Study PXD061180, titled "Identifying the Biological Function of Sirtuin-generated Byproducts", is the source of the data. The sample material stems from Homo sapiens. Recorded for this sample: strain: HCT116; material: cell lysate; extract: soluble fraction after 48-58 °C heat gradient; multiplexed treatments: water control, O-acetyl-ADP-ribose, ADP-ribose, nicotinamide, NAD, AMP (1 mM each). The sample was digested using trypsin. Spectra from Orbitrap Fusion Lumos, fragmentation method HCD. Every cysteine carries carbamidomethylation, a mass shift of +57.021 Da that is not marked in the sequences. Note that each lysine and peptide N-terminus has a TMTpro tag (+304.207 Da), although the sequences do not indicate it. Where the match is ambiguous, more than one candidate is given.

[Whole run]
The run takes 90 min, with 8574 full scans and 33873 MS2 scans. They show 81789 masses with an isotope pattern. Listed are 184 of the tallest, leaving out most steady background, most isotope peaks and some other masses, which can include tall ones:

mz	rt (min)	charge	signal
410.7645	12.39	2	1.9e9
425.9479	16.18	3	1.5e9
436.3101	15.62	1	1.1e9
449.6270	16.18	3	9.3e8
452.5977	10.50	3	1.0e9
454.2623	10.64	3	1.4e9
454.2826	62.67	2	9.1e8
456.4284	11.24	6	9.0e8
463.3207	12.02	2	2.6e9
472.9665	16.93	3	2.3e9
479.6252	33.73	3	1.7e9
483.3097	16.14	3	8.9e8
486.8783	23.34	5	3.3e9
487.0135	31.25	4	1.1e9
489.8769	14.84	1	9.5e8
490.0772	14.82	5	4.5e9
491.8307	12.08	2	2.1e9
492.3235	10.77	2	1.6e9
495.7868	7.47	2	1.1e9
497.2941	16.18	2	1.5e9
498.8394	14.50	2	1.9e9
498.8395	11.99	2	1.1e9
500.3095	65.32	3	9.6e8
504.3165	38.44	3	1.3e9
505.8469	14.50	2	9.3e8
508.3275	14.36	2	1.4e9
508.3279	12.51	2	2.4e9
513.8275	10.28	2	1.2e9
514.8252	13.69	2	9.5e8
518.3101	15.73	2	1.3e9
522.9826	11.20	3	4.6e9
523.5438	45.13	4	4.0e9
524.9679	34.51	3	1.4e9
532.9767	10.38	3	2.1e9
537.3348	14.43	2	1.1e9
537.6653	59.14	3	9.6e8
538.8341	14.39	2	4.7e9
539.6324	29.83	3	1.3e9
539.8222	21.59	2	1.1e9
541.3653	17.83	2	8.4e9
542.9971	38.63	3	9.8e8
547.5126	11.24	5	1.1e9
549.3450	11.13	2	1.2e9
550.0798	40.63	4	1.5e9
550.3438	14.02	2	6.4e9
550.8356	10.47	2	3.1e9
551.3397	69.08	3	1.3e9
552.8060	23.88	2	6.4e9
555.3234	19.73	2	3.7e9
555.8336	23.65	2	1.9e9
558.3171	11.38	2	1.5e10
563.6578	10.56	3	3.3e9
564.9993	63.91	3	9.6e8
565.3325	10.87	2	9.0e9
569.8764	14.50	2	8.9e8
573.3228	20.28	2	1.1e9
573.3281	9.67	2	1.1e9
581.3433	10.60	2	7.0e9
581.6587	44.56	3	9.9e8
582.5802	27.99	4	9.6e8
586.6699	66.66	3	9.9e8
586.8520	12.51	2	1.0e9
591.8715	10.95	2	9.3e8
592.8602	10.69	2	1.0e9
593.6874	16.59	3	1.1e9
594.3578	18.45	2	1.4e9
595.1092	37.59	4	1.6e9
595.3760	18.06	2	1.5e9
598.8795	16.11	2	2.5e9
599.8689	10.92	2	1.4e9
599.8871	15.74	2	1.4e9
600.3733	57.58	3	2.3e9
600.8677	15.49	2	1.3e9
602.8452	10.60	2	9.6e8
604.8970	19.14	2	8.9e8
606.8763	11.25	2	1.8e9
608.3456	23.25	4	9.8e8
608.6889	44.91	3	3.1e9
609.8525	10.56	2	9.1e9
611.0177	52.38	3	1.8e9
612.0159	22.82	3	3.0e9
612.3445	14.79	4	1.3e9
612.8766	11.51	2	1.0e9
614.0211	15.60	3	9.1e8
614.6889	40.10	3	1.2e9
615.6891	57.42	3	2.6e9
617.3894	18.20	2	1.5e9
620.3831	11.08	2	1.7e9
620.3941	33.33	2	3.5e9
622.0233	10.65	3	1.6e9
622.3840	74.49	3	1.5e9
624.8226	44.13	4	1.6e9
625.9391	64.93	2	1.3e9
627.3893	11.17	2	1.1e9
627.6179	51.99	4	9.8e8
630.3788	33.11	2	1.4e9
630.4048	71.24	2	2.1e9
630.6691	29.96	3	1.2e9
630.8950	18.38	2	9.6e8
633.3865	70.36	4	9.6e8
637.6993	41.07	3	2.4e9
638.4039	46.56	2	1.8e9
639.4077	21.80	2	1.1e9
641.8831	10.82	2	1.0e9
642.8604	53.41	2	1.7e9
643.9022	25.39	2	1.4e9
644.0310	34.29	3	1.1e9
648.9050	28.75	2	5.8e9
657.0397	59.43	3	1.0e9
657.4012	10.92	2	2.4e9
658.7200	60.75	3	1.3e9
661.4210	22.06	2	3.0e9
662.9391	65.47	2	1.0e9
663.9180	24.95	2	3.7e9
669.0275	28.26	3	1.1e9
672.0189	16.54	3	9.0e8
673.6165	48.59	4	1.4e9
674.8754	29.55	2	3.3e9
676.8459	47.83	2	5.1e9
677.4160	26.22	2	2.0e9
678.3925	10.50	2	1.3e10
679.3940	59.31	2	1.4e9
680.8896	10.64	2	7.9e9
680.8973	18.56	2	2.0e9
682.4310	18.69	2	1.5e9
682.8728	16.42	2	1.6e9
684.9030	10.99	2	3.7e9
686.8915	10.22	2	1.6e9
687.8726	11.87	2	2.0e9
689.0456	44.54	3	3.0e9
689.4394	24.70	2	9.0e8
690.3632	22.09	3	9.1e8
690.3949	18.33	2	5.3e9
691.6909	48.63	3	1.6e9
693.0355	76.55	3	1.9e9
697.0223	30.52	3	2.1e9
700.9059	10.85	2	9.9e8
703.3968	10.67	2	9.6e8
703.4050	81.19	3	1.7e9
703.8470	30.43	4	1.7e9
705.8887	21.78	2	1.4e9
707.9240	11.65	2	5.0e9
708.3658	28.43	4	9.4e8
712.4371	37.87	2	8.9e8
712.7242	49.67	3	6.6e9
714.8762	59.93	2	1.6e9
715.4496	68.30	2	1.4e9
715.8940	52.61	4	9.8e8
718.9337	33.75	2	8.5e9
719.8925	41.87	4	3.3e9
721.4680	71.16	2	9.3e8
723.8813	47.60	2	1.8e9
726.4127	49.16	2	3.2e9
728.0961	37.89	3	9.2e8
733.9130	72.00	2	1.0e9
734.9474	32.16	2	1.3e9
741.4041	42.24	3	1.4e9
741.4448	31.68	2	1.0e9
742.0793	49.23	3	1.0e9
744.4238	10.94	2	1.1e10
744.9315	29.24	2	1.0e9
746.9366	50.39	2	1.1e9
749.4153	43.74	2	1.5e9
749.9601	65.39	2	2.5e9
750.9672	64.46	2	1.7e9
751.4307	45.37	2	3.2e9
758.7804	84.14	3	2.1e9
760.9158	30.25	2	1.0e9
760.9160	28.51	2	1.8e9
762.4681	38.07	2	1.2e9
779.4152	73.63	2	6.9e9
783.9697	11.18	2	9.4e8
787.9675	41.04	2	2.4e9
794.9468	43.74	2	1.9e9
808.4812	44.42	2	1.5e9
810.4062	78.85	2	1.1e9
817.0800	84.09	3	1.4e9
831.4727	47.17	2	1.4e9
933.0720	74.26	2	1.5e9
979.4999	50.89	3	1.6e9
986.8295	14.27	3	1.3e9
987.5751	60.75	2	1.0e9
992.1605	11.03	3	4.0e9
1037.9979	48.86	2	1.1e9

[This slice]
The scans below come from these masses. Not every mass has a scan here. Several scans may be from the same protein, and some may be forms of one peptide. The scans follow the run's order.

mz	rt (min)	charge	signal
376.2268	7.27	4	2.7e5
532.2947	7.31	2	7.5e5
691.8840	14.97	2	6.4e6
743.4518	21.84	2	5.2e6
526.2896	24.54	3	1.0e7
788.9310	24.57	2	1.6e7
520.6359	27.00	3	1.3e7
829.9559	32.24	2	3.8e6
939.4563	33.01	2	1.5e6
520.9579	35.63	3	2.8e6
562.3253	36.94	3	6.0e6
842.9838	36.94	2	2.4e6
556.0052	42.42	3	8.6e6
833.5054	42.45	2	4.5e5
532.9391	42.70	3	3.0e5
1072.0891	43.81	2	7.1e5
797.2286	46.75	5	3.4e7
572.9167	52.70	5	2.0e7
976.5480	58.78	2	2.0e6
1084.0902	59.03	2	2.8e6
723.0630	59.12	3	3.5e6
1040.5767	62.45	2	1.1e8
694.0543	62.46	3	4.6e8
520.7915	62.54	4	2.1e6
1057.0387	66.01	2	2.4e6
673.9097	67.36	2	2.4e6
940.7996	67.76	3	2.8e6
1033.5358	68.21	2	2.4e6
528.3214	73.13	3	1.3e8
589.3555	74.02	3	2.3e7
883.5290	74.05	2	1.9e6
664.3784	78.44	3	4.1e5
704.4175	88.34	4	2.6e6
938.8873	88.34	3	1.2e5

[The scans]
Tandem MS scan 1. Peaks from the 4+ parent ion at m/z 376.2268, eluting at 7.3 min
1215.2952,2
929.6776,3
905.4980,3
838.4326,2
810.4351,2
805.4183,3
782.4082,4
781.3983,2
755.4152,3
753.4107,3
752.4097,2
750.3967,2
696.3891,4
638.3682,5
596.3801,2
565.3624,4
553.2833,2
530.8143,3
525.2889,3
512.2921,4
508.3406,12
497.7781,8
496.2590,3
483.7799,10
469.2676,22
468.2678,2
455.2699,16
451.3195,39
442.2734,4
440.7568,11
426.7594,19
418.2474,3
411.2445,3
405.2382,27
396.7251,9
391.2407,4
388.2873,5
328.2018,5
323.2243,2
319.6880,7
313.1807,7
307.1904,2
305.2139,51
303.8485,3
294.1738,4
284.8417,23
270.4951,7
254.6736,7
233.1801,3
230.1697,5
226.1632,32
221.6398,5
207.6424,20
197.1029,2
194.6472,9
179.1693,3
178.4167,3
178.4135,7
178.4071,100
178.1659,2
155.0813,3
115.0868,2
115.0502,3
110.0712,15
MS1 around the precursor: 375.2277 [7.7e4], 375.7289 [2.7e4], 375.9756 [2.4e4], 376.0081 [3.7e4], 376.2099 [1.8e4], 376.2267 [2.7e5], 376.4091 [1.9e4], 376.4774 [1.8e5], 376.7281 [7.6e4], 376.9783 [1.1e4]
Annotation:
m/z 305.2139: tag ion
m/z 451.3195: y1
m/z 226.1632: y1²⁺
m/z 405.2382: b5²⁺
m/z 469.2676: b7²⁺
m/z 110.0712: imm(H)
m/z 508.3406: y2
m/z 440.7568: b6²⁺
m/z 396.7251: b5-NH3²⁺
m/z 497.7781: b8²⁺
m/z 313.1807: b7³⁺
m/z 254.6736: y2²⁺
m/z 270.4951: b5³⁺
m/z 319.6880: b3-NH3²⁺
m/z 328.2018: b3²⁺
m/z 638.3682: b3-NH3
m/z 221.6398: b1²⁺
m/z 565.3624: y3
m/z 294.1738: b6³⁺
m/z 442.2734: b1
m/z 530.8143: y9²⁺
Match: HGRPGAGGGK
P(correct): 0.99
Source protein: WAS/WASL-interacting protein family member 3 (WIPF3, A6NGB9)

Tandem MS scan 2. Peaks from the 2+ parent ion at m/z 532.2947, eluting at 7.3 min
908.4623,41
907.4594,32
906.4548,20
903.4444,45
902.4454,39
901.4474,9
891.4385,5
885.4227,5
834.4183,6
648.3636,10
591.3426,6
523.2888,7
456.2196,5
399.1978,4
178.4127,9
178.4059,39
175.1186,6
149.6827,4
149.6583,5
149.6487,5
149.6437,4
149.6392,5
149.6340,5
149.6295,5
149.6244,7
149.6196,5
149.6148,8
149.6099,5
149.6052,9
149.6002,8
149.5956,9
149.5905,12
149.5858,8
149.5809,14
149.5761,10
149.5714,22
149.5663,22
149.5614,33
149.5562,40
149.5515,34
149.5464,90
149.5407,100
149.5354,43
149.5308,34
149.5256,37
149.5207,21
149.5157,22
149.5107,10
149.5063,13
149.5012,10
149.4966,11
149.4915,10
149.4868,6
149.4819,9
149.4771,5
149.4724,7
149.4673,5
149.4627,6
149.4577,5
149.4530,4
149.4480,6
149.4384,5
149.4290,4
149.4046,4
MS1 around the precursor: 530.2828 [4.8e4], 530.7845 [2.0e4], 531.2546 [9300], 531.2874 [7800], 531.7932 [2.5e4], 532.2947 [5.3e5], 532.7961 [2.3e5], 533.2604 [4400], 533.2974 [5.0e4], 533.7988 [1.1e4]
Annotation:
m/z 648.3636: b4
m/z 523.2888: precursor-H2O²⁺
m/z 591.3426: b3
m/z 175.1186: y1
m/z 456.2196: y5-NH3
m/z 399.1978: y4-NH3
Match: TGQGPGSR
P(correct): 0.90
Source protein: WAS/WASL-interacting protein family member 3 (WIPF3, A6NGB9)

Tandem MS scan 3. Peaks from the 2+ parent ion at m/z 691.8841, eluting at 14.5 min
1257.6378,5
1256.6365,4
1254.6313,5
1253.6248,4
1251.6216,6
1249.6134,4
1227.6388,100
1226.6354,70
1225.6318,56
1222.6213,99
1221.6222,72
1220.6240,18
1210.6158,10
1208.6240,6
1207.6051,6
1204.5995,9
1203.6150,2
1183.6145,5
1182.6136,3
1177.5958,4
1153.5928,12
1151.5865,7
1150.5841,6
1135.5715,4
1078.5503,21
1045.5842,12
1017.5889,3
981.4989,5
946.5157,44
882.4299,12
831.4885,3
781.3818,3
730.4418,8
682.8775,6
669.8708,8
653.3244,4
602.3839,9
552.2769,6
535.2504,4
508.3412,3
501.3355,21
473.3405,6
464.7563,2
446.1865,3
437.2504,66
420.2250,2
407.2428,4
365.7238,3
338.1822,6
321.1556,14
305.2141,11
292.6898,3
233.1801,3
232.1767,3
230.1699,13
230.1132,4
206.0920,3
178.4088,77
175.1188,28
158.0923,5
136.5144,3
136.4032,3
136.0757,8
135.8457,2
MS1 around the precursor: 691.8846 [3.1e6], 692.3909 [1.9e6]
Annotation:
m/z 437.2504: y3
m/z 946.5157: b6
m/z 175.1188: y1
m/z 501.3355: b2
m/z 321.1556: y2-NH3
m/z 1045.5842: b7
m/z 882.4299: y7
m/z 305.2141: tag ion
m/z 602.3839: b3
m/z 730.4418: b4
m/z 136.0757: imm(Y)
m/z 338.1822: y2
m/z 473.3405: a2
m/z 682.8775: precursor-H2O²⁺
m/z 552.2769: y4
m/z 981.4989: y8
m/z 158.0923: y1-NH3
m/z 535.2504: y4-NH3
m/z 653.3244: y5
m/z 831.4885: b5
m/z 781.3818: y6
m/z 446.1865: internal TQTD
m/z 1017.5889: a7
m/z 420.2250: y3-NH3
Match: PVTQTDVYR
P(correct): 0.99
Source protein: Rho-associated protein kinase 2 (ROCK2, O75116)

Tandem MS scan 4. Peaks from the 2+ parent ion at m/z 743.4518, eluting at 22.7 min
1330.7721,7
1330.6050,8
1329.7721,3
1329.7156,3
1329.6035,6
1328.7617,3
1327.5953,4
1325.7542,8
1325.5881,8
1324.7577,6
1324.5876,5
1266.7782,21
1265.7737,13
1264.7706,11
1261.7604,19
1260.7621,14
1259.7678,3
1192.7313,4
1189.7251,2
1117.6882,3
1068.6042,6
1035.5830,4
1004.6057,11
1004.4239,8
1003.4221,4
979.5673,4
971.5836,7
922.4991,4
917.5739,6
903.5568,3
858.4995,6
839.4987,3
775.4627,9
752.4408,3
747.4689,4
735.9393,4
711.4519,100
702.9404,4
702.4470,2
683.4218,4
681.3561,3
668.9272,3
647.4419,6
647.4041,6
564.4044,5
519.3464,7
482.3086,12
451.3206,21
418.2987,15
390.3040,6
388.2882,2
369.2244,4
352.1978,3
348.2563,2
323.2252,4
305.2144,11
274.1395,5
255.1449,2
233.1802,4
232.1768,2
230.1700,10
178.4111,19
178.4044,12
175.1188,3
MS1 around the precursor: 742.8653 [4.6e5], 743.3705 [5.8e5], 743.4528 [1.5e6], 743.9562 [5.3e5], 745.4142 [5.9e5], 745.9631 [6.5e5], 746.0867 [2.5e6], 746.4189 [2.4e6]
Annotation:
m/z 711.4519: precursor-CH4SO²⁺
m/z 451.3206: y1
m/z 418.2987: b1
m/z 1004.6057: y6-CH4SO
m/z 305.2144: tag ion
m/z 775.4627: b4
m/z 519.3464: b2
m/z 971.5836: b6-CH4SO
m/z 647.4419: y3-CH4SO
m/z 858.4995: b5-CH4SO
m/z 390.3040: a1
m/z 1068.6042: y6
m/z 647.4041: b3
m/z 564.4044: y2
m/z 922.4991: b5
m/z 1035.5830: b6
m/z 747.4689: a4
m/z 839.4987: y4
m/z 903.5568: y5-CH4SO
Match: LTQQM(ox)IK
P(correct): 0.99
Source protein: Rho-associated protein kinase 2 (ROCK2, O75116)

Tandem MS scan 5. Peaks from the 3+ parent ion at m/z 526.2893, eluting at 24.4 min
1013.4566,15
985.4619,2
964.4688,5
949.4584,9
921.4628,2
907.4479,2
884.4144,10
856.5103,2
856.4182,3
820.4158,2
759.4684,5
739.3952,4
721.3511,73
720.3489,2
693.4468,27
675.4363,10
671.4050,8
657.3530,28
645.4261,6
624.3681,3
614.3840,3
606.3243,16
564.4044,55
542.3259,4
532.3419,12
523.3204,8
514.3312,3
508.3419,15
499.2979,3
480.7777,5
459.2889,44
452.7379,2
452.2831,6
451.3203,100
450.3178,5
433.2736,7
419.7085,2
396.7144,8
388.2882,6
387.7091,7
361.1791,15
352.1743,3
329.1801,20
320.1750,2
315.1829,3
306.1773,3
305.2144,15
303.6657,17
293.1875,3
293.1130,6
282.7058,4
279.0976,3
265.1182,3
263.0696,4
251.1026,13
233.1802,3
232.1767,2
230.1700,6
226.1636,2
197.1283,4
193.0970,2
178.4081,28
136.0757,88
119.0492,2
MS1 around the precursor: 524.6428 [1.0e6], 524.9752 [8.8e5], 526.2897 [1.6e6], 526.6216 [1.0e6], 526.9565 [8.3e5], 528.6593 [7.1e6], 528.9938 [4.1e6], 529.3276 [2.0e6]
Annotation:
m/z 451.3203: y1
m/z 136.0757: imm(Y)
m/z 721.3511: b4
m/z 564.4044: y2
m/z 459.2889: b2
m/z 657.3530: b4-CH4SO
m/z 693.4468: y3
m/z 606.3243: b3
m/z 1013.4566: b6
m/z 305.2144: tag ion
m/z 251.1026: internal DY-CO
m/z 884.4144: b5
m/z 675.4363: y3-H2O
m/z 949.4584: b6-CH4SO
m/z 293.1130: internal YE
m/z 542.3259: b3-CH4SO
m/z 263.0696: internal M(ox)D
m/z 282.7058: y2²⁺
m/z 279.0976: internal DY
m/z 856.4182: a5
m/z 265.1182: internal YE-CO
m/z 820.4158: b5-CH4SO
m/z 985.4619: a6
m/z 226.1636: y1²⁺
m/z 856.5103: y4
Match: PGM(ox)DYELK
P(correct): 0.95
Source protein: Probable E3 ubiquitin-protein ligase IRF2BPL (IRF2BPL, Q9H1B7)

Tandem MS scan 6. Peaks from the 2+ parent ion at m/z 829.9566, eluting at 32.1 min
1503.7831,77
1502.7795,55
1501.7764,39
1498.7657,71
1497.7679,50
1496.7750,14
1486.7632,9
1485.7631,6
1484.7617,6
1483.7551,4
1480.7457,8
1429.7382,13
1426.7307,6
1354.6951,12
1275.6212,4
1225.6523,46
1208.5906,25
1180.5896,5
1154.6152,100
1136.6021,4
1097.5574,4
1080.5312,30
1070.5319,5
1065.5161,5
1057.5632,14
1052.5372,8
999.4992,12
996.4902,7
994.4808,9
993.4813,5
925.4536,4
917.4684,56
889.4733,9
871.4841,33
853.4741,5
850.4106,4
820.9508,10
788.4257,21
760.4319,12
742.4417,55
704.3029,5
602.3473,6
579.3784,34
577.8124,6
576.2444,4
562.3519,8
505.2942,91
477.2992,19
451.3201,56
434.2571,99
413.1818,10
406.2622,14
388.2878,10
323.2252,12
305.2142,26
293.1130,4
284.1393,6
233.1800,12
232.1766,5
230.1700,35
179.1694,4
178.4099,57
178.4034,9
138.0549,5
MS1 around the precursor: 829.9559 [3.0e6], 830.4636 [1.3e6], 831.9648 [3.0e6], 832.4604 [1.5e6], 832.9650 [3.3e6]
Annotation:
m/z 1154.6152: y6
m/z 434.2571: b1
m/z 505.2942: b2
m/z 451.3201: y1
m/z 917.4684: b5
m/z 742.4417: y3
m/z 1225.6523: y7
m/z 579.3784: y2
m/z 871.4841: y4
m/z 1080.5312: b6
m/z 305.2142: tag ion
m/z 1208.5906: b7
m/z 788.4257: b4
m/z 477.2992: a2
m/z 406.2622: a1
m/z 1057.5632: y5
m/z 760.4319: a4
m/z 413.1818: internal PWE
m/z 820.9508: precursor-H2O²⁺
m/z 889.4733: a5
m/z 562.3519: y2-NH3
m/z 1052.5372: a6
m/z 602.3473: b3
m/z 284.1393: internal PW
m/z 577.8124: y6²⁺
m/z 853.4741: y4-H2O
m/z 704.3029: internal PWEYQ
m/z 1180.5896: a7
m/z 576.2444: internal PWEY
m/z 293.1130: internal EY
m/z 1136.6021: y6-H2O
Match: EAPWEYQK
P(correct): 0.99
Source protein: ATP-binding cassette sub-family C member 4 (ABCC4, O15439)

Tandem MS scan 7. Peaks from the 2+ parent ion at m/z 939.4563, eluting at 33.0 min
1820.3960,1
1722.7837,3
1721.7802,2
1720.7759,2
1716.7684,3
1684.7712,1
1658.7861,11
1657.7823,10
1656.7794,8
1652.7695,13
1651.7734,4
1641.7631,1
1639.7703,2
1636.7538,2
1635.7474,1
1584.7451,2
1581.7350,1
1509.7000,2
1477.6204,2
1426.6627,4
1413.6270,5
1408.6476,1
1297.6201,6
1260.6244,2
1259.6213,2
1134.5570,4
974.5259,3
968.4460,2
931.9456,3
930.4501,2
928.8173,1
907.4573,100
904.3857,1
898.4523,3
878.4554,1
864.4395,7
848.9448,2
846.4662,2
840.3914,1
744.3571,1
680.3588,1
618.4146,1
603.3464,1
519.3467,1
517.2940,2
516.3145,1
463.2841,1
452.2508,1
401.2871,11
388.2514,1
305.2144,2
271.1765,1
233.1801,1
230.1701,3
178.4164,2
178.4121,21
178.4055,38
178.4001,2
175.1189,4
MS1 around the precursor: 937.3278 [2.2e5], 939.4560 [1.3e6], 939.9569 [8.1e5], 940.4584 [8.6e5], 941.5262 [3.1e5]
Annotation:
m/z 907.4573: precursor-CH4SO²⁺
m/z 401.2871: y3
m/z 1297.6201: y12
m/z 1413.6270: b11-CH4SO
m/z 1426.6627: y13
m/z 175.1189: y1
m/z 1134.5570: y11
m/z 974.5259: y10
m/z 517.2940: b2-CH4SO
m/z 930.4501: precursor-H2O²⁺
m/z 1477.6204: b11
m/z 305.2144: tag ion
m/z 846.4662: y8
m/z 968.4460: b6-CH4SO
m/z 680.3588: b3-CH4SO
m/z 452.2508: b1
m/z 271.1765: y2-NH3
m/z 603.3464: y5
m/z 516.3145: y4
m/z 904.3857: b4
m/z 840.3914: b4-CH4SO
m/z 744.3571: b3
m/z 1408.6476: y13-H2O
Match: M(ox)EYCGAGSVSDIIR
P(correct): 0.90
Source protein: Serine/threonine-protein kinase 3 (STK3, Q13188) (or a close relative)

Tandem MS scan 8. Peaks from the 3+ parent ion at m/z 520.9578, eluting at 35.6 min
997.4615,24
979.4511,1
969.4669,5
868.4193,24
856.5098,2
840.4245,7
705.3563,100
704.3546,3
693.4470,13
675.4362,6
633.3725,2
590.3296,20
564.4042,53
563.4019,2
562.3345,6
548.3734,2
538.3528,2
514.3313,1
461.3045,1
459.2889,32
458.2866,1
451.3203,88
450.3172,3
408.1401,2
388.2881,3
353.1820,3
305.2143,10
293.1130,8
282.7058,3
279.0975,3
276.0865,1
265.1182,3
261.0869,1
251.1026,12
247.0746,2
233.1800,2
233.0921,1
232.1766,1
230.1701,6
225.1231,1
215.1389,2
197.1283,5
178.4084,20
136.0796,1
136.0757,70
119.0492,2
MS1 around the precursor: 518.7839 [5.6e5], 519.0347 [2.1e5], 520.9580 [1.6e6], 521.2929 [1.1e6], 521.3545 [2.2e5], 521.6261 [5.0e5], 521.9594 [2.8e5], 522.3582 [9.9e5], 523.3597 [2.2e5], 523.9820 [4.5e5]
Against scan 5, this peptide measures about 15.99 Da lighter. Shared peaks include that scan's b2, y1, y2, y2²⁺, y3 and y4. Moved by the same mass: that scan's b3 to 590.3296, b4 to 705.3563, b5 to 868.4193, b6 to 997.4615.
Annotation:
m/z 705.3563: b4
m/z 451.3203: y1
m/z 136.0757: imm(Y)
m/z 564.4042: y2
m/z 459.2889: b2
m/z 997.4615: b6
m/z 868.4193: b5
m/z 590.3296: b3
m/z 693.4470: y3
m/z 251.1026: internal DY-CO
m/z 305.2143: tag ion
m/z 293.1130: internal YE
m/z 840.4245: a5
m/z 562.3345: a3
m/z 675.4362: y3-H2O
m/z 969.4669: a6
m/z 265.1182: internal YE-CO
m/z 282.7058: y2²⁺
m/z 279.0975: internal DY
m/z 247.0746: internal MD
m/z 856.5098: y4
m/z 408.1401: internal DYE
m/z 979.4511: b6-H2O
Match: PGMDYELK
P(correct): 0.99
Source protein: Probable E3 ubiquitin-protein ligase IRF2BPL (IRF2BPL, Q9H1B7)

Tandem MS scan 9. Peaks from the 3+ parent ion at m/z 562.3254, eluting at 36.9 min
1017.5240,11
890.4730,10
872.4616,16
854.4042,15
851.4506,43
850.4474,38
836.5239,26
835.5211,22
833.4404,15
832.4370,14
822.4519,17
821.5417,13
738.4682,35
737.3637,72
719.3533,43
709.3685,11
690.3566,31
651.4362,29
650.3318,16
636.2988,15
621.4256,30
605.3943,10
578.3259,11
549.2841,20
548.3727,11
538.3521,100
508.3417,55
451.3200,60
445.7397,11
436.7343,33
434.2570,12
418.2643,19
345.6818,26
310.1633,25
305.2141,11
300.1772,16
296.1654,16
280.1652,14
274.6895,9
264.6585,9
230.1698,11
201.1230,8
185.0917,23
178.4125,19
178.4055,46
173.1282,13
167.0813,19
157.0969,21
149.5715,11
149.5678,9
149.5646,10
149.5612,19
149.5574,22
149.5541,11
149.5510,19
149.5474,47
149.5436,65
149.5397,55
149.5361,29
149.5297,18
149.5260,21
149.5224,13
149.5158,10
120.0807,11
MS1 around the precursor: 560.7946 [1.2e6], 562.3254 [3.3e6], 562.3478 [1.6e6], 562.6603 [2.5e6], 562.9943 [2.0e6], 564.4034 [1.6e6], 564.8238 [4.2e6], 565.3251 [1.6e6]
Annotation:
m/z 538.3521: y2
m/z 737.3637: b4
m/z 451.3200: y1
m/z 719.3533: b4-H2O
m/z 850.4474: b5
m/z 738.4682: y4
m/z 651.4362: y3
m/z 835.5211: y5
m/z 549.2841: b2
m/z 418.2643: y5²⁺
m/z 822.4519: a5
m/z 650.3318: b3
m/z 832.4370: b5-H2O
m/z 434.2570: b1
m/z 709.3685: a4
m/z 305.2141: tag ion
Match: EDTSLPSLSK
P(correct): 0.99
Source protein: Rho GTPase-activating protein 35 (ARHGAP35, Q9NRY4)

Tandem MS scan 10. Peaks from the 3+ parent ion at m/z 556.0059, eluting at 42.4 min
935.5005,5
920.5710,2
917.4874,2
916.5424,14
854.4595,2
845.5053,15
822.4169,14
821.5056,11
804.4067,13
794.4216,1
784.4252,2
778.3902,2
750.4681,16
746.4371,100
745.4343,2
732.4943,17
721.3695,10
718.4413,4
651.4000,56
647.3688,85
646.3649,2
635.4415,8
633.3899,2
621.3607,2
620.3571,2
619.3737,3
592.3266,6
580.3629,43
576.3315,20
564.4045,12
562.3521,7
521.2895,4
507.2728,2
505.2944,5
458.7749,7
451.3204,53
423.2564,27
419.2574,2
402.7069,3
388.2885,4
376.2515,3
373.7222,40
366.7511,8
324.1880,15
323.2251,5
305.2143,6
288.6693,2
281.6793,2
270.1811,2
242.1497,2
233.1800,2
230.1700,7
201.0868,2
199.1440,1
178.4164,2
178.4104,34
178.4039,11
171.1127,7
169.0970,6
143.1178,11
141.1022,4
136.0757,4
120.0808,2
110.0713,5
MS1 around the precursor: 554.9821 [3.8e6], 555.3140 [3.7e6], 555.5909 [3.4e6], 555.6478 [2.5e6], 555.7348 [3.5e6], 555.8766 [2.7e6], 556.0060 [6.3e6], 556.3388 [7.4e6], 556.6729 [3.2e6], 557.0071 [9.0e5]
Annotation:
m/z 746.4371: b5
m/z 647.3688: b4
m/z 651.4000: y3
m/z 451.3204: y1
m/z 580.3629: y2
m/z 576.3315: b3
m/z 750.4681: y4
m/z 845.5053: b6
m/z 916.5424: b7
m/z 821.5056: y5
m/z 143.1178: internal AV-CO
m/z 171.1127: internal AV
m/z 562.3521: y2-H2O
m/z 305.2143: tag ion
m/z 505.2944: b2
m/z 718.4413: a5
m/z 619.3737: a4
m/z 376.2515: b1
m/z 281.6793: y2-H2O²⁺
m/z 633.3899: y3-H2O
m/z 270.1811: internal AVV
m/z 201.0868: internal EA
m/z 920.5710: y6
m/z 242.1497: internal AAV
m/z 199.1440: internal VV
Match: AEAAVVAVAEK
P(correct): 0.99
Source protein: Selenoprotein H (SELENOH, Q8IZQ5)

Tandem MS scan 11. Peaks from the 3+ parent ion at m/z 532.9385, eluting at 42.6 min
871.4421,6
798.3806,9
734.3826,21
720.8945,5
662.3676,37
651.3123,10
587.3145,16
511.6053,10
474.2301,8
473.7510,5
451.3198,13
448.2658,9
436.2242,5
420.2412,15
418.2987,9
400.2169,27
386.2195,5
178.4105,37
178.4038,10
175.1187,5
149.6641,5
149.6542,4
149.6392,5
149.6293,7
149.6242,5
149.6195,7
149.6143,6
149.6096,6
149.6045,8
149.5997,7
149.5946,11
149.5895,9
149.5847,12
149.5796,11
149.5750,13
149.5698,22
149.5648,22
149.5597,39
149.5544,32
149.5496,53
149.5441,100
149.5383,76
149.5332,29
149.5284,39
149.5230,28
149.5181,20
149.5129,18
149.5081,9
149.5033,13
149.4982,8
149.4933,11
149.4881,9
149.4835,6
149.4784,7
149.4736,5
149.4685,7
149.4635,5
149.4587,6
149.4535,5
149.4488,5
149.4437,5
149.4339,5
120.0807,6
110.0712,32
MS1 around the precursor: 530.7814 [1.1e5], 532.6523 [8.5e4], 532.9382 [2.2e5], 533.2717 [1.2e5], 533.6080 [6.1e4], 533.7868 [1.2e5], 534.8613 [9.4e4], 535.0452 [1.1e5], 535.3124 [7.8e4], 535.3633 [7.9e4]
Annotation:
m/z 662.3676: b3
m/z 110.0712: imm(H)
m/z 400.2169: b4²⁺
m/z 734.3826: y6-CH4SO
m/z 587.3145: y5-CH4SO
m/z 420.2412: b1
m/z 511.6053: precursor-CH4SO³⁺
m/z 651.3123: y5
m/z 798.3806: y6
m/z 474.2301: y4-CH4SO
m/z 120.0807: imm(F)
m/z 871.4421: y7-CH4SO
m/z 175.1187: y1
m/z 473.7510: b5²⁺
Match: DIEHFLEM(ox)SR
P(correct): 0.90
Source protein: Striatin-interacting protein 2 (STRIP2, Q9ULQ0)

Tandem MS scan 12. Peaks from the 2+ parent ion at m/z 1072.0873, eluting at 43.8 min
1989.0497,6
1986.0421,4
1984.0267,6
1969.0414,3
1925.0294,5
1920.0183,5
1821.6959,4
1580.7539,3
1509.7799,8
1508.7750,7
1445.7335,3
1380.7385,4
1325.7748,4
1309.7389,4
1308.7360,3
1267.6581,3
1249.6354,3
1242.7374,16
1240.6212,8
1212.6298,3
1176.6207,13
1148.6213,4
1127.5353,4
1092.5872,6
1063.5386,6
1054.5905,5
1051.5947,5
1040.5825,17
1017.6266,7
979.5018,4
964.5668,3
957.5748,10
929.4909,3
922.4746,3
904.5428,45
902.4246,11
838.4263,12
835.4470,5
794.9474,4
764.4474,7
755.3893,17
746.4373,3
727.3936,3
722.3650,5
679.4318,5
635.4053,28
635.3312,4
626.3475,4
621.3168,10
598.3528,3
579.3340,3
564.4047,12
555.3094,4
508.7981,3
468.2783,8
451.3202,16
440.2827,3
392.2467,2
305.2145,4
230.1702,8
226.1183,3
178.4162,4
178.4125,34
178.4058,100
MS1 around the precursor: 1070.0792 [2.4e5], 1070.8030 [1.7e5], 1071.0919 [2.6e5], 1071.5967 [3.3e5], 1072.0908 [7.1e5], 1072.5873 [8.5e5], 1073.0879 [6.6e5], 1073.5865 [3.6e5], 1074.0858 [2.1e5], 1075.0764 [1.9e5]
Annotation:
m/z 635.4053: y3
m/z 451.3202: y1
m/z 621.3168: b3
m/z 1509.7799: b12+i
m/z 764.4474: y4
m/z 1508.7750: b12
m/z 1092.5872: b8
m/z 722.3650: b4
m/z 1051.5947: y7
m/z 835.4470: b5
m/z 979.5018: b7
m/z 305.2145: tag ion
m/z 1309.7389: y10+i
m/z 746.4373: y4-H2O
m/z 964.5668: y6
m/z 1308.7360: y10
m/z 922.4746: b6
m/z 392.2467: b1
Match: SNDTLSGISSIEPSK
P(correct): 0.99
Source protein: Mitoguardin 2 (MIGA2, Q7L4E1)
Another precursor seems to contribute: YSAEM(ox)PQLPQDLK, 2+, precursor 1072.58. Ions: b2 555.3094, y2 564.4047, b3 626.3475, y3 679.4318, b4 755.3893, b5 902.4246, y5 904.5428, y6 1017.6266, b7 1127.5353, b8 1240.6212, y8 1242.7374, b11 1580.7539

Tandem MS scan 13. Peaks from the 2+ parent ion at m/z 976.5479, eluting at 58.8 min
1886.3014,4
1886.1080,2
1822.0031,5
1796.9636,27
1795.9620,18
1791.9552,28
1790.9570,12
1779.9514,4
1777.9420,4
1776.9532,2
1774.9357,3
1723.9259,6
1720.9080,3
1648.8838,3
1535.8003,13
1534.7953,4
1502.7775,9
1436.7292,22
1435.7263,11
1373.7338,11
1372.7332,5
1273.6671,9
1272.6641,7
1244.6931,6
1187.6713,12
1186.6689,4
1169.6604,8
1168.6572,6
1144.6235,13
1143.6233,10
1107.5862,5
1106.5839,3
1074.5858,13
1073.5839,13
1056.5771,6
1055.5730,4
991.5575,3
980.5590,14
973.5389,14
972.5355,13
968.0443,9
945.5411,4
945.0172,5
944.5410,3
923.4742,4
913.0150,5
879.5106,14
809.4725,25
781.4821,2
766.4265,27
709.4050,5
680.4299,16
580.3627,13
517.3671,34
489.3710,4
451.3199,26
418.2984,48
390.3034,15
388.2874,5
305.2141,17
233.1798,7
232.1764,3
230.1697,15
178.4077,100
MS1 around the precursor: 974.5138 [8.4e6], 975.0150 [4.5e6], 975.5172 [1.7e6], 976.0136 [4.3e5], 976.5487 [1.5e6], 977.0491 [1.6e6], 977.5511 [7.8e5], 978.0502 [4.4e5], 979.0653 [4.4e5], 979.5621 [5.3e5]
Annotation:
m/z 418.2984: b1
m/z 517.3671: b2
m/z 766.4265: y4
m/z 451.3199: y1
m/z 809.4725: b4
m/z 305.2141: tag ion
m/z 680.4299: b3
m/z 390.3034: a1
m/z 973.5389: b5+i
m/z 879.5106: y5
m/z 980.5590: y6
m/z 1074.5858: b6+i
m/z 1144.6235: y7+i
m/z 580.3627: y2
m/z 1073.5839: b6
m/z 972.5355: b5
m/z 1435.7263: y9
m/z 1143.6233: y7
m/z 1273.6671: y8+i
m/z 1272.6641: y8
m/z 1168.6572: b7-H2O
m/z 1372.7332: b9
m/z 709.4050: y3
m/z 1534.7953: y10
m/z 1055.5730: b6-H2O
m/z 1186.6689: b7
m/z 489.3710: a2
m/z 944.5410: a5
m/z 781.4821: a4
Match: LVYEYTLGEEK
P(correct): 0.99
Source protein: T-complex protein 1 subunit zeta (CCT6A, P40227) (or a close relative)

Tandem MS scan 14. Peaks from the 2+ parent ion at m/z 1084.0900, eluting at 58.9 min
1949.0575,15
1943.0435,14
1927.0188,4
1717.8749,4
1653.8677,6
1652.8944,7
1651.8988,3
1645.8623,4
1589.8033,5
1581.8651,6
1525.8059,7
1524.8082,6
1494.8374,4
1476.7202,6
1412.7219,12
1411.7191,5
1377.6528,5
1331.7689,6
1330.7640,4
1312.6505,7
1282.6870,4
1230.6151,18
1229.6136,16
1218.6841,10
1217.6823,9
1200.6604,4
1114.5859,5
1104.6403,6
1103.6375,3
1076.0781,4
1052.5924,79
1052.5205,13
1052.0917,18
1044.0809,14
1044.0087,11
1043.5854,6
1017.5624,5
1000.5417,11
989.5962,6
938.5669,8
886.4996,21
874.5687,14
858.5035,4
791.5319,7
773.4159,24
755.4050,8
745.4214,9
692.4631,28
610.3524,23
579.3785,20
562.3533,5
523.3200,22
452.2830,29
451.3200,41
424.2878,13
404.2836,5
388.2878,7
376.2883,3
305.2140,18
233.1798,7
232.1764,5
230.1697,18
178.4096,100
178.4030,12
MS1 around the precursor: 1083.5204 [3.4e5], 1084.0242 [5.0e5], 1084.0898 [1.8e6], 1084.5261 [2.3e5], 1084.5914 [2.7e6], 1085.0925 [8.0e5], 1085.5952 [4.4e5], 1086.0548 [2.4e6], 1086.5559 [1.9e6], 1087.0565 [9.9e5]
Annotation:
m/z 451.3200: y1
m/z 452.2830: b1
m/z 692.4631: y3
m/z 773.4159: b4
m/z 610.3524: b3
m/z 523.3200: b2
m/z 886.4996: b5
m/z 579.3785: y2
m/z 1230.6151: b8+i
m/z 305.2140: tag ion
m/z 1052.0917: precursor-CH4SO²⁺
m/z 1229.6136: b8
m/z 874.5687: y5-CH4SO
m/z 424.2878: a1
m/z 1000.5417: b6
m/z 1218.6841: y8-CH4SO+i
m/z 1217.6823: y8-CH4SO
m/z 745.4214: a4
m/z 938.5669: y5
m/z 755.4050: b4-H2O
m/z 791.5319: y4
m/z 1525.8059: b11-CH4SO+i
m/z 1312.6505: b9-CH4SO
m/z 1524.8082: b11-CH4SO
m/z 989.5962: y6-CH4SO
m/z 1411.7191: b10-CH4SO
m/z 1114.5859: b7
m/z 562.3533: y2-NH3
m/z 858.5035: a5
m/z 1330.7640: y9-CH4SO
m/z 1651.8988: y12-CH4SO
m/z 1103.6375: y7-CH4SO
Match: FASYINNDM(ox)VLQK
P(correct): 0.99
Source protein: Sialate O-acetylesterase (SIAE, Q9HAT2)

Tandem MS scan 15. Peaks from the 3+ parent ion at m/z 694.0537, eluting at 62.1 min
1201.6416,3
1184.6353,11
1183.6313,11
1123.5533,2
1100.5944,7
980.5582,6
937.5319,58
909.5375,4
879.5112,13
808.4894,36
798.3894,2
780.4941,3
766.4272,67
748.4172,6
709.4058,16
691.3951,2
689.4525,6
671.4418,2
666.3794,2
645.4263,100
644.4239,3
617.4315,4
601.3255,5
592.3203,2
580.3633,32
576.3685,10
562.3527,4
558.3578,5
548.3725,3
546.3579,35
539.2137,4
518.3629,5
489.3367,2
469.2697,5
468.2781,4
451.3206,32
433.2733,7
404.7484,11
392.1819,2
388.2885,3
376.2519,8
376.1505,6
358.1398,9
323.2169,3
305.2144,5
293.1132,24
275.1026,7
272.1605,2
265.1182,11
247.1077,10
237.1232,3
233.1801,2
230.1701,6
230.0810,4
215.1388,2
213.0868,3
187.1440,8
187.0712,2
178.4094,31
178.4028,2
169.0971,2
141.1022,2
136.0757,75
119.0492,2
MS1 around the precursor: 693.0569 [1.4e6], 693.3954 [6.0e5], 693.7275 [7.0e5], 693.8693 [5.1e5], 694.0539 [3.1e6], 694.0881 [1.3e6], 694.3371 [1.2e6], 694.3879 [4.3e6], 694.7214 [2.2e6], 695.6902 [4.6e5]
Against scan 13, the neutral mass is about 128.06 Da heavier. Shared peaks include scan 13's y1, y2, y3, y4, y5 and y6. Shifted by that mass: scan 13's b1 to 546.3579 (b3 here), b2 to 645.4263 (b4 here), b3 to 808.4894 (b5 here), b4 to 937.5319 (b6 here), b5 to 1100.5944 (b7 here).
Annotation:
m/z 645.4263: b4
m/z 136.0757: imm(Y)
m/z 766.4272: y4
m/z 937.5319: b6
m/z 808.4894: b5
m/z 546.3579: b3
m/z 580.3633: y2
m/z 451.3206: y1
m/z 293.1132: internal YE
m/z 709.4058: y3
m/z 879.5112: y5
m/z 1184.6353: b8-H2O+i
m/z 1183.6313: b8-H2O
m/z 265.1182: internal YT
m/z 247.1077: internal YT-H2O
m/z 376.2519: b1
m/z 187.1440: internal TL-CO
m/z 433.2733: b2
m/z 275.1026: internal YE-H2O
m/z 1100.5944: b7
m/z 980.5582: y6
m/z 748.4172: y4-H2O
m/z 305.2144: tag ion
m/z 518.3629: a3
m/z 562.3527: y2-H2O
m/z 909.5375: a6
m/z 617.4315: a4
m/z 1201.6416: b8
m/z 780.4941: a5
m/z 237.1232: internal YT-CO
m/z 272.1605: internal TLG
m/z 187.0712: internal GE
m/z 691.3951: y3-H2O
m/z 392.1819: internal VYE
m/z 215.1388: internal TL
Match: AGLVYEYTLGEEK
P(correct): 0.99
Source protein: T-complex protein 1 subunit zeta (CCT6A, P40227) (or a close relative)

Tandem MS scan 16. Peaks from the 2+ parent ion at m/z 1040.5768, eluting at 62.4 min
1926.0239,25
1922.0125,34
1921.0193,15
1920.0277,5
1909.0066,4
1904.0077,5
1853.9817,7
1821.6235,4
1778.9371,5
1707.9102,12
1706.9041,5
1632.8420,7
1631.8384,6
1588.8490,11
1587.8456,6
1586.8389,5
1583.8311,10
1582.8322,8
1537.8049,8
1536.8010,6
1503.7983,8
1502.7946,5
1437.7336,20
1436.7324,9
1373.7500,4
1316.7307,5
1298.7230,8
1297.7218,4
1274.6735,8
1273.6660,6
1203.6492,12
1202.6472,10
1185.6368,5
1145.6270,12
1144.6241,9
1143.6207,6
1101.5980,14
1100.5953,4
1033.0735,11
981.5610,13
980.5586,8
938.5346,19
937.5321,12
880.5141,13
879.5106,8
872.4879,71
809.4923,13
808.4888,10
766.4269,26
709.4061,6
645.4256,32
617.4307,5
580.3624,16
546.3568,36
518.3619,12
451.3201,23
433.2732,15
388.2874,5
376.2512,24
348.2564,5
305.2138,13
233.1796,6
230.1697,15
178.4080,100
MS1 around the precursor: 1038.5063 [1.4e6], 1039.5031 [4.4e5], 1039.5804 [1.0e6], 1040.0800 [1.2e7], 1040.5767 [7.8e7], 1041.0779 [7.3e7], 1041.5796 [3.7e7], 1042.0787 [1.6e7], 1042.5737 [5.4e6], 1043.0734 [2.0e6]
Same neutral mass as scan 15, at another charge and at about the same time. Recurring here: scan 15's b6, b7, y1, y2, y3, y4, y5 and y6.
Annotation:
m/z 546.3568: b3
m/z 645.4256: b4
m/z 766.4269: y4
m/z 376.2512: b1
m/z 451.3201: y1
m/z 580.3624: y2
m/z 433.2732: b2
m/z 305.2138: tag ion
m/z 518.3619: a3
m/z 937.5321: b6
m/z 808.4888: b5
m/z 980.5586: y6
m/z 879.5106: y5
m/z 709.4061: y3
m/z 1143.6207: y7
m/z 348.2564: a1
m/z 617.4307: a4
m/z 1100.5953: b7
Match: AGLVYEYTLGEEK
P(correct): 0.99
Source protein: T-complex protein 1 subunit zeta (CCT6A, P40227) (or a close relative)

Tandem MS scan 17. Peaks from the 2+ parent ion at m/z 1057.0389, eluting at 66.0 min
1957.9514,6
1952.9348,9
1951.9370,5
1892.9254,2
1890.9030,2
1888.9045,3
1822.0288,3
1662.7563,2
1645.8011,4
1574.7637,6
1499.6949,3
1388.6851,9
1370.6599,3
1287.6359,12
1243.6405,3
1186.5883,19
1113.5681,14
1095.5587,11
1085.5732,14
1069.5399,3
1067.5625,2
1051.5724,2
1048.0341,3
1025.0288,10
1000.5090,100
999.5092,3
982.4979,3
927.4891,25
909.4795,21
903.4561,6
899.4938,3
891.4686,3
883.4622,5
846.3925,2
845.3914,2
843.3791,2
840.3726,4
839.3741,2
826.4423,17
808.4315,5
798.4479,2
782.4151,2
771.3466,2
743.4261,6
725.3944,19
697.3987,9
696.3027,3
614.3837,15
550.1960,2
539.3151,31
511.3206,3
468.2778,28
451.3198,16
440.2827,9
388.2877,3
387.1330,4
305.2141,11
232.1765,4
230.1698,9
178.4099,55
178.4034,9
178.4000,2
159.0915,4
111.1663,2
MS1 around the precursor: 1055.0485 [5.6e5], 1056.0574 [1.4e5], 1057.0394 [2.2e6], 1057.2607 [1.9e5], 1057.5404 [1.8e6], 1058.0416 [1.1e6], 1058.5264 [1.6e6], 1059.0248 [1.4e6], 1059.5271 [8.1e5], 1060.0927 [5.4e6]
Annotation:
m/z 1000.5090: y5
m/z 539.3151: b2
m/z 468.2778: b1
m/z 927.4891: b5
m/z 909.4795: b5-H2O
m/z 1186.5883: y6
m/z 725.3944: b3
m/z 826.4423: b4
m/z 451.3198: y1
m/z 614.3837: y2
m/z 1085.5732: a6
m/z 1113.5681: b6
m/z 1287.6359: y7
m/z 1095.5587: b6-H2O
m/z 305.2141: tag ion
m/z 440.2827: a1
m/z 1388.6851: y8
m/z 697.3987: a3
m/z 1574.7637: y9
m/z 743.4261: y3
m/z 903.4561: y4
m/z 808.4315: b4-H2O
m/z 159.0915: imm(W)
m/z 1645.8011: y10
m/z 387.1330: internal PCE
m/z 1499.6949: b9
m/z 982.4979: y5-H2O
m/z 1048.0341: precursor-H2O²⁺
m/z 899.4938: a5
m/z 511.3206: a2
m/z 1370.6599: b8
m/z 550.1960: internal PCEY
m/z 1662.7563: b10
m/z 798.4479: a4
Match: YAWTTWPCEYK
P(correct): 0.99
Source protein: Sialate O-acetylesterase (SIAE, Q9HAT2)

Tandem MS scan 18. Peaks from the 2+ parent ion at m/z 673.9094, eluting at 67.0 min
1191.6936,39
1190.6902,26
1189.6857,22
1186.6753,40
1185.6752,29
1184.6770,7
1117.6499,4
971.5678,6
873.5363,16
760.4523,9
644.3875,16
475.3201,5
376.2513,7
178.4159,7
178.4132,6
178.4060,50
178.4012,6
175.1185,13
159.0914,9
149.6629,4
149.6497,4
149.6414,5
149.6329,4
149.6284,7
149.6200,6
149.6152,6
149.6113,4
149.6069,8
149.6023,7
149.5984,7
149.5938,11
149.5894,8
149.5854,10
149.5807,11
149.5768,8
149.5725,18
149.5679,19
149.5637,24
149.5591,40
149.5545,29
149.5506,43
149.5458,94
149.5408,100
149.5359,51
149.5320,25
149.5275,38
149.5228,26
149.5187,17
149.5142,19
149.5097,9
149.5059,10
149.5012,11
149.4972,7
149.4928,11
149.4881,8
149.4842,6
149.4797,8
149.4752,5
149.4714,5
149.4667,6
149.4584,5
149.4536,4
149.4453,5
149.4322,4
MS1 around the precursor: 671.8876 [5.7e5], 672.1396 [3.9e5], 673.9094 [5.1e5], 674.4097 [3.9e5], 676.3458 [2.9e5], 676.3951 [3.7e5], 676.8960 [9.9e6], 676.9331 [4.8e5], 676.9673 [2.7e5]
Annotation:
m/z 644.3875: y5
m/z 873.5363: b6
m/z 175.1185: y1
m/z 760.4523: b5
m/z 159.0914: imm(W)
m/z 376.2513: b1
m/z 971.5678: y8
m/z 475.3201: b2
Match: AVVEGLWLR
P(correct): 0.90
Source protein: Sodium-coupled neutral amino acid transporter 7 (SLC38A7, Q9NVC3)

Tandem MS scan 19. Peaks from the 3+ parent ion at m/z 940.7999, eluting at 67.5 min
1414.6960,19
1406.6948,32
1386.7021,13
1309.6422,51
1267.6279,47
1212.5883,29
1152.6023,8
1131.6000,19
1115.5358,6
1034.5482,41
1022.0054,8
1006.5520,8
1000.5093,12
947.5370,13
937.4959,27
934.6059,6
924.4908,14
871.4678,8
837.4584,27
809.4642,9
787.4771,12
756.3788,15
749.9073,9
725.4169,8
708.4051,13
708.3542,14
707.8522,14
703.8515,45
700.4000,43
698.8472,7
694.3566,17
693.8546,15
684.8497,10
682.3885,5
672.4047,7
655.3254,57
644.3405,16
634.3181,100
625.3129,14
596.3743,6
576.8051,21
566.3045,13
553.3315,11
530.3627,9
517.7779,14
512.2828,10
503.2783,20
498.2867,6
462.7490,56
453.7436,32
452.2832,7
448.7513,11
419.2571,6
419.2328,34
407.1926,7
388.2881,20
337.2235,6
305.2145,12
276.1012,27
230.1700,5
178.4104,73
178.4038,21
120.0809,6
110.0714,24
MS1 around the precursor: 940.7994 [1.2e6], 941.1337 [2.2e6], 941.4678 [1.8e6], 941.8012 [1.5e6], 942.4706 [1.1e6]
Annotation:
m/z 634.3181: b8²⁺
m/z 655.3254: y8²⁺
m/z 462.7490: b5²⁺
m/z 1309.6422: y8
m/z 1267.6279: b8
m/z 703.8515: y9²⁺
m/z 700.4000: b3
m/z 1034.5482: internal PPDEYK
m/z 419.2328: b4²⁺
m/z 1406.6948: y9
m/z 453.7436: b5-H2O²⁺
m/z 1212.5883: y7
m/z 837.4584: b4
m/z 937.4959: internal PDEYK
m/z 276.1012: y2
m/z 110.0714: imm(H)
m/z 576.8051: b7²⁺
m/z 503.2783: b6-H2O²⁺
m/z 1414.6960: b9
m/z 756.3788: b10²⁺
m/z 708.3542: b9²⁺+i
m/z 707.8522: b9²⁺
m/z 924.4908: b5
m/z 625.3129: b8-H2O²⁺
m/z 1386.7021: a9
m/z 708.4051: y3
m/z 1000.5093: y5
m/z 305.2145: tag ion
m/z 553.3315: b2
m/z 512.2828: b6²⁺
m/z 530.3627: internal KP
m/z 809.4642: a4
m/z 1152.6023: b7
m/z 871.4678: y4
m/z 725.4169: internal EYK
m/z 672.4047: a3
m/z 452.2832: b1
m/z 698.8472: b9-H2O²⁺
m/z 407.1926: internal PPPD
m/z 596.3743: internal YK
m/z 1115.5358: y6
m/z 120.0809: imm(F)
m/z 682.3885: b3-H2O
Match: FTFHSVEDFPPPDEYKPC
P(correct): 0.99
Source protein: WAS/WASL-interacting protein family member 3 (WIPF3, A6NGB9)

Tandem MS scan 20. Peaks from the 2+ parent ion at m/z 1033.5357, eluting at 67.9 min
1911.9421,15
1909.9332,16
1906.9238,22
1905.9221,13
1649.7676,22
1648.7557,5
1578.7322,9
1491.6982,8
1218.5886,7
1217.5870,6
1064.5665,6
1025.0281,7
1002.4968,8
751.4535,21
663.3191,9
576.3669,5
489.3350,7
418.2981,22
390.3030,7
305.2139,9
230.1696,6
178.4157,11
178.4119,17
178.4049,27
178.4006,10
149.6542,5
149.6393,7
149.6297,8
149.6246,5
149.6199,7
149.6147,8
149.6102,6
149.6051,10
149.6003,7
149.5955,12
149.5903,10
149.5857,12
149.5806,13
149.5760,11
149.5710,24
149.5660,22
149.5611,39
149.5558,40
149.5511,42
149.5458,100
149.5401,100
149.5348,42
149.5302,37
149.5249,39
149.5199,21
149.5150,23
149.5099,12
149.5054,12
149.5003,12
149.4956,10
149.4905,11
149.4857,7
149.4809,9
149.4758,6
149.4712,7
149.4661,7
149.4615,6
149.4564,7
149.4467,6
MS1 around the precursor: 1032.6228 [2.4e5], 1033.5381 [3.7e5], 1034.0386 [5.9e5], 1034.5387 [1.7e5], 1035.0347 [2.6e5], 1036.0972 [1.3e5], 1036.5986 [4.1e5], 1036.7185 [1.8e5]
Annotation:
m/z 418.2981: b1
m/z 305.2139: tag ion
m/z 663.3191: y6
m/z 1002.4968: y9
m/z 1218.5886: y12+i
m/z 1025.0281: precursor-NH3²⁺
m/z 390.3030: a1
m/z 489.3350: b2
m/z 1217.5870: y12
m/z 1064.5665: b8
m/z 1648.7557: y16
m/z 576.3669: b3
Match: IASSWGGTPIEAWSSGR
P(correct): 0.80
Source protein: Sialate O-acetylesterase (SIAE, Q9HAT2), if the peptide is right

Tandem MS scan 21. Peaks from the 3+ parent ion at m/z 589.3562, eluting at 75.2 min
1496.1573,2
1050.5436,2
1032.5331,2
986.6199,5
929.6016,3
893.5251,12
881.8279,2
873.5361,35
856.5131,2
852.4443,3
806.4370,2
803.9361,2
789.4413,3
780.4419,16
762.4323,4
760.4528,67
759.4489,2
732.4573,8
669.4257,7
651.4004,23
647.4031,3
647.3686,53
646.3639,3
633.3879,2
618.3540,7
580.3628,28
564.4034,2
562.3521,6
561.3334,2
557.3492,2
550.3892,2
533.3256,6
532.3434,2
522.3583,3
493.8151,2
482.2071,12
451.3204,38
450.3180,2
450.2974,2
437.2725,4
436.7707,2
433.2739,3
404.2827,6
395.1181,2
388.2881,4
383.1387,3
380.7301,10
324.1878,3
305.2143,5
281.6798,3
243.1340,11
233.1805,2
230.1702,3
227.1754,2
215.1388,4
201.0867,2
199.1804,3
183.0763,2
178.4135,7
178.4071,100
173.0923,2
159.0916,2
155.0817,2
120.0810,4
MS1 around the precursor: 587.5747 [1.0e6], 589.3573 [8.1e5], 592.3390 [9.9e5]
Annotation:
m/z 760.4528: b4
m/z 647.3686: b3
m/z 451.3204: y1
m/z 873.5361: b5
m/z 580.3628: y2
m/z 651.4004: y3
m/z 780.4419: y4
m/z 893.5251: y5
m/z 243.1340: internal LE
m/z 732.4573: a4
m/z 562.3521: y2-H2O
m/z 404.2827: b1
m/z 533.3256: b2
m/z 305.2143: tag ion
m/z 986.6199: b6
m/z 762.4323: y4-H2O
m/z 215.1388: internal LE-CO
m/z 199.1804: internal LL-CO
m/z 281.6798: y2-H2O²⁺
m/z 183.0763: internal EA-H2O
m/z 227.1754: internal LL
m/z 856.5131: b5-NH3
m/z 173.0923: internal EA-CO
m/z 201.0867: internal EA
m/z 633.3879: y3-H2O
Match: VENLLLEAEK
P(correct): 0.99
Source protein: Rho-associated protein kinase 2 (ROCK2, O75116)

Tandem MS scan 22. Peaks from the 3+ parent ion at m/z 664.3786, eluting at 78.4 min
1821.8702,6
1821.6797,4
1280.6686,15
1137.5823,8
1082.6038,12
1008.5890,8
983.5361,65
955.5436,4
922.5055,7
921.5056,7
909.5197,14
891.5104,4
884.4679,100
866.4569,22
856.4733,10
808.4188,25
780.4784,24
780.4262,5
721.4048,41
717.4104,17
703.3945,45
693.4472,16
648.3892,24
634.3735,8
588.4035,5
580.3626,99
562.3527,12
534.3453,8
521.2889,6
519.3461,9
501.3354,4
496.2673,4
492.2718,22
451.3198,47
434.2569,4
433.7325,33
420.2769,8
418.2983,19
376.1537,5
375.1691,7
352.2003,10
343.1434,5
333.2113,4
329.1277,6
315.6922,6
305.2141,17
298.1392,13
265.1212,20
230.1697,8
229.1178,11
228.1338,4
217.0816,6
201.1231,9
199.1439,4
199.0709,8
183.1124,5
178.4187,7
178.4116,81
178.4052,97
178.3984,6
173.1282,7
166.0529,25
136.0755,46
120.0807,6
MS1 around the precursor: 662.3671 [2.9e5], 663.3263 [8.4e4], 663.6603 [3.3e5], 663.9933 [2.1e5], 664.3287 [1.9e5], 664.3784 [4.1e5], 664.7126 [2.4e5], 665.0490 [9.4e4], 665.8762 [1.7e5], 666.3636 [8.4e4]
Annotation:
m/z 884.4679: b5
m/z 580.3626: y2
m/z 983.5361: b6
m/z 451.3198: y1
m/z 136.0755: imm(Y)
m/z 703.3945: b4-H2O
m/z 721.4048: b4
m/z 780.4784: y4
m/z 866.4569: b5-H2O
m/z 305.2141: tag ion
m/z 693.4472: y3
m/z 1280.6686: b9-H2O
m/z 909.5197: y5
m/z 562.3527: y2-H2O
m/z 1082.6038: b7
m/z 229.1178: internal VE
m/z 856.4733: a5
m/z 201.1231: internal SL
m/z 1008.5890: y6
m/z 634.3735: b3
m/z 199.0709: internal ES-H2O
m/z 173.1282: internal SL-CO
m/z 521.2889: b2
m/z 217.0816: internal ES
m/z 183.1124: internal SL-H2O
m/z 199.1439: internal VV
m/z 434.2569: b1
m/z 891.5104: y5-H2O
m/z 955.5436: a6
Match: ESLSYVVESIEK
P(correct): 0.99
Source protein: Rho GTPase-activating protein 35 (ARHGAP35, Q9NRY4)

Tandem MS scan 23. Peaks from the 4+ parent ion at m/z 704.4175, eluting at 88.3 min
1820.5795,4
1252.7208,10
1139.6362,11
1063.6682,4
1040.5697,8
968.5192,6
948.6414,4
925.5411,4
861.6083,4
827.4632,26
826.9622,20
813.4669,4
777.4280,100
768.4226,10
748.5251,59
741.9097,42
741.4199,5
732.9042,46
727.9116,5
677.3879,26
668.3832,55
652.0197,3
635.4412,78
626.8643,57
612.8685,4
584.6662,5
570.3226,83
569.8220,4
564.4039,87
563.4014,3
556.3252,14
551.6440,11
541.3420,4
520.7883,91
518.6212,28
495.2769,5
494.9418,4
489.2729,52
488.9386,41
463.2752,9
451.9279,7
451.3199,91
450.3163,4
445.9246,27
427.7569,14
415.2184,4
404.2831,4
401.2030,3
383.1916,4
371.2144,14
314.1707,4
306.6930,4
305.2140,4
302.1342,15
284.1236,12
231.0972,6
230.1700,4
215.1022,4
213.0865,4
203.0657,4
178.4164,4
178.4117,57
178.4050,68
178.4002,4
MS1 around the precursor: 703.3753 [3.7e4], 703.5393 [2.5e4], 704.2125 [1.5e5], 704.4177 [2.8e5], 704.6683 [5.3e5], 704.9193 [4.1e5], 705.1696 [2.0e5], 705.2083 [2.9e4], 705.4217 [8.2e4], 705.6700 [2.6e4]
Annotation:
m/z 777.4280: b12²⁺
m/z 520.7883: b7²⁺
m/z 451.3199: y1
m/z 564.4039: y2
m/z 570.3226: b8²⁺
m/z 635.4412: y3
m/z 748.5251: y4
m/z 626.8643: b9²⁺
m/z 668.3832: b10-H2O²⁺
m/z 732.9042: b11-H2O²⁺
m/z 741.9097: b11²⁺
m/z 677.3879: b10²⁺
m/z 827.4632: b13²⁺+i
m/z 826.9622: b13²⁺
m/z 302.1342: internal TEA
m/z 371.2144: b4²⁺
m/z 427.7569: b5²⁺
m/z 284.1236: internal TEA-H2O
m/z 1139.6362: b8
m/z 1252.7208: b9
m/z 768.4226: b12-H2O²⁺
m/z 463.2752: b6²⁺
m/z 1040.5697: b7
m/z 968.5192: b16-H2O²⁺
m/z 231.0972: internal TE
m/z 741.4199: b4
m/z 314.1707: internal AEL
m/z 415.2184: internal LTEA
m/z 541.3420: b2
m/z 215.1022: internal DV
m/z 306.6930: b3²⁺
m/z 925.5411: b6
m/z 213.0865: internal TE-H2O
m/z 404.2831: b1
m/z 948.6414: y6
m/z 305.2140: tag ion
m/z 861.6083: y5
m/z 1063.6682: y7
m/z 203.0657: internal DS
m/z 401.2030: internal TEAV
Match: VHAELADVLTEAVVDSILAIK
P(correct): 0.99
Source protein: T-complex protein 1 subunit zeta (CCT6A, P40227)

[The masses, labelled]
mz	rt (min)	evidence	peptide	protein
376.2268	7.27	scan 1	HGRPGAGGGK	WIPF3
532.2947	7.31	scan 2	TGQGPGSR	WIPF3
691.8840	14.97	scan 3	PVTQTDVYR	ROCK2
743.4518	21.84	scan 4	LTQQM(ox)IK	ROCK2
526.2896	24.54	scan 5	PGM(ox)DYELK	IRF2BPL
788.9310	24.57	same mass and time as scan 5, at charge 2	PGM(ox)DYELK	IRF2BPL
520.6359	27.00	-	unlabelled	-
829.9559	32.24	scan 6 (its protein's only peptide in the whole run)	EAPWEYQK	ABCC4 (rests on one peptide)
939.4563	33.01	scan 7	M(ox)EYCGAGSVSDIIR	STK3 (or a close relative)
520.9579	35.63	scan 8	PGMDYELK	IRF2BPL
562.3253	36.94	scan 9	EDTSLPSLSK	ARHGAP35
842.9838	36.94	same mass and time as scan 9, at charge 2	EDTSLPSLSK	ARHGAP35
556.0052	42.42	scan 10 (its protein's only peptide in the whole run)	AEAAVVAVAEK	SELENOH (rests on one peptide)
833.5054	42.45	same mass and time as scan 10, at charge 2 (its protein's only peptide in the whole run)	AEAAVVAVAEK	SELENOH (rests on one peptide)
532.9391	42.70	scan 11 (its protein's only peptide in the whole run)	DIEHFLEM(ox)SR	STRIP2 (rests on one peptide)
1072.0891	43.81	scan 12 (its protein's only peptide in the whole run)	SNDTLSGISSIEPSK	MIGA2 (rests on one peptide)
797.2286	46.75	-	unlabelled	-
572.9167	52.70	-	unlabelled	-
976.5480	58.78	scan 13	LVYEYTLGEEK	CCT6A (or a close relative)
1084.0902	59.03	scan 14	FASYINNDM(ox)VLQK	SIAE
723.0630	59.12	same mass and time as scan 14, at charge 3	FASYINNDM(ox)VLQK	SIAE
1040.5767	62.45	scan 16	AGLVYEYTLGEEK	CCT6A (or a close relative)
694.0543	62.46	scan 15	AGLVYEYTLGEEK	CCT6A (or a close relative)
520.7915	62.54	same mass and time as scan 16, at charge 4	AGLVYEYTLGEEK	CCT6A (or a close relative)
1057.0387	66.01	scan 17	YAWTTWPCEYK	SIAE
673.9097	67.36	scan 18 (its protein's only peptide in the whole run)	AVVEGLWLR	SLC38A7 (rests on one peptide)
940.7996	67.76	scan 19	FTFHSVEDFPPPDEYKPC	WIPF3
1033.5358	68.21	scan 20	IASSWGGTPIEAWSSGR (uncertain)	SIAE, if the peptide is right
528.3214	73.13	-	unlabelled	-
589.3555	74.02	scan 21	VENLLLEAEK	ROCK2
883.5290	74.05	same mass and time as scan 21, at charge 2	VENLLLEAEK	ROCK2
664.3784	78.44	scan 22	ESLSYVVESIEK	ARHGAP35
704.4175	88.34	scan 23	VHAELADVLTEAVVDSILAIK	CCT6A
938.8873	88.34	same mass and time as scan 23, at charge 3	VHAELADVLTEAVVDSILAIK	CCT6A

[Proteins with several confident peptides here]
- Scans 1, 2 and 19: 3 peptides of WAS/WASL-interacting protein family member 3 (WIPF3, A6NGB9). These scans cover residues 122-129, 363-372 and 423-440 of its 483 residues.
- Scans 3, 4 and 21: 3 peptides of Rho-associated protein kinase 2 (ROCK2, O75116). These scans cover residues 750-759, 1077-1083 and 1210-1218 of its 1388 residues.
- Scans 9 and 22: 2 peptides of Rho GTPase-activating protein 35 (ARHGAP35, Q9NRY4). These scans cover residues 669-680 and 998-1007 of its 1499 residues.
- Scans 13, 15, 16 and 23: 3 peptides of T-complex protein 1 subunit zeta (CCT6A, P40227). These scans cover residues 160-180 and 347-359 of its 531 residues. 2 of the peptides could also come from a close relative.
- Scans 14 and 17: 2 peptides of Sialate O-acetylesterase (SIAE, Q9HAT2). These scans cover residues 28-40 and 480-490 of its 523 residues. Scan 20 may belong here too.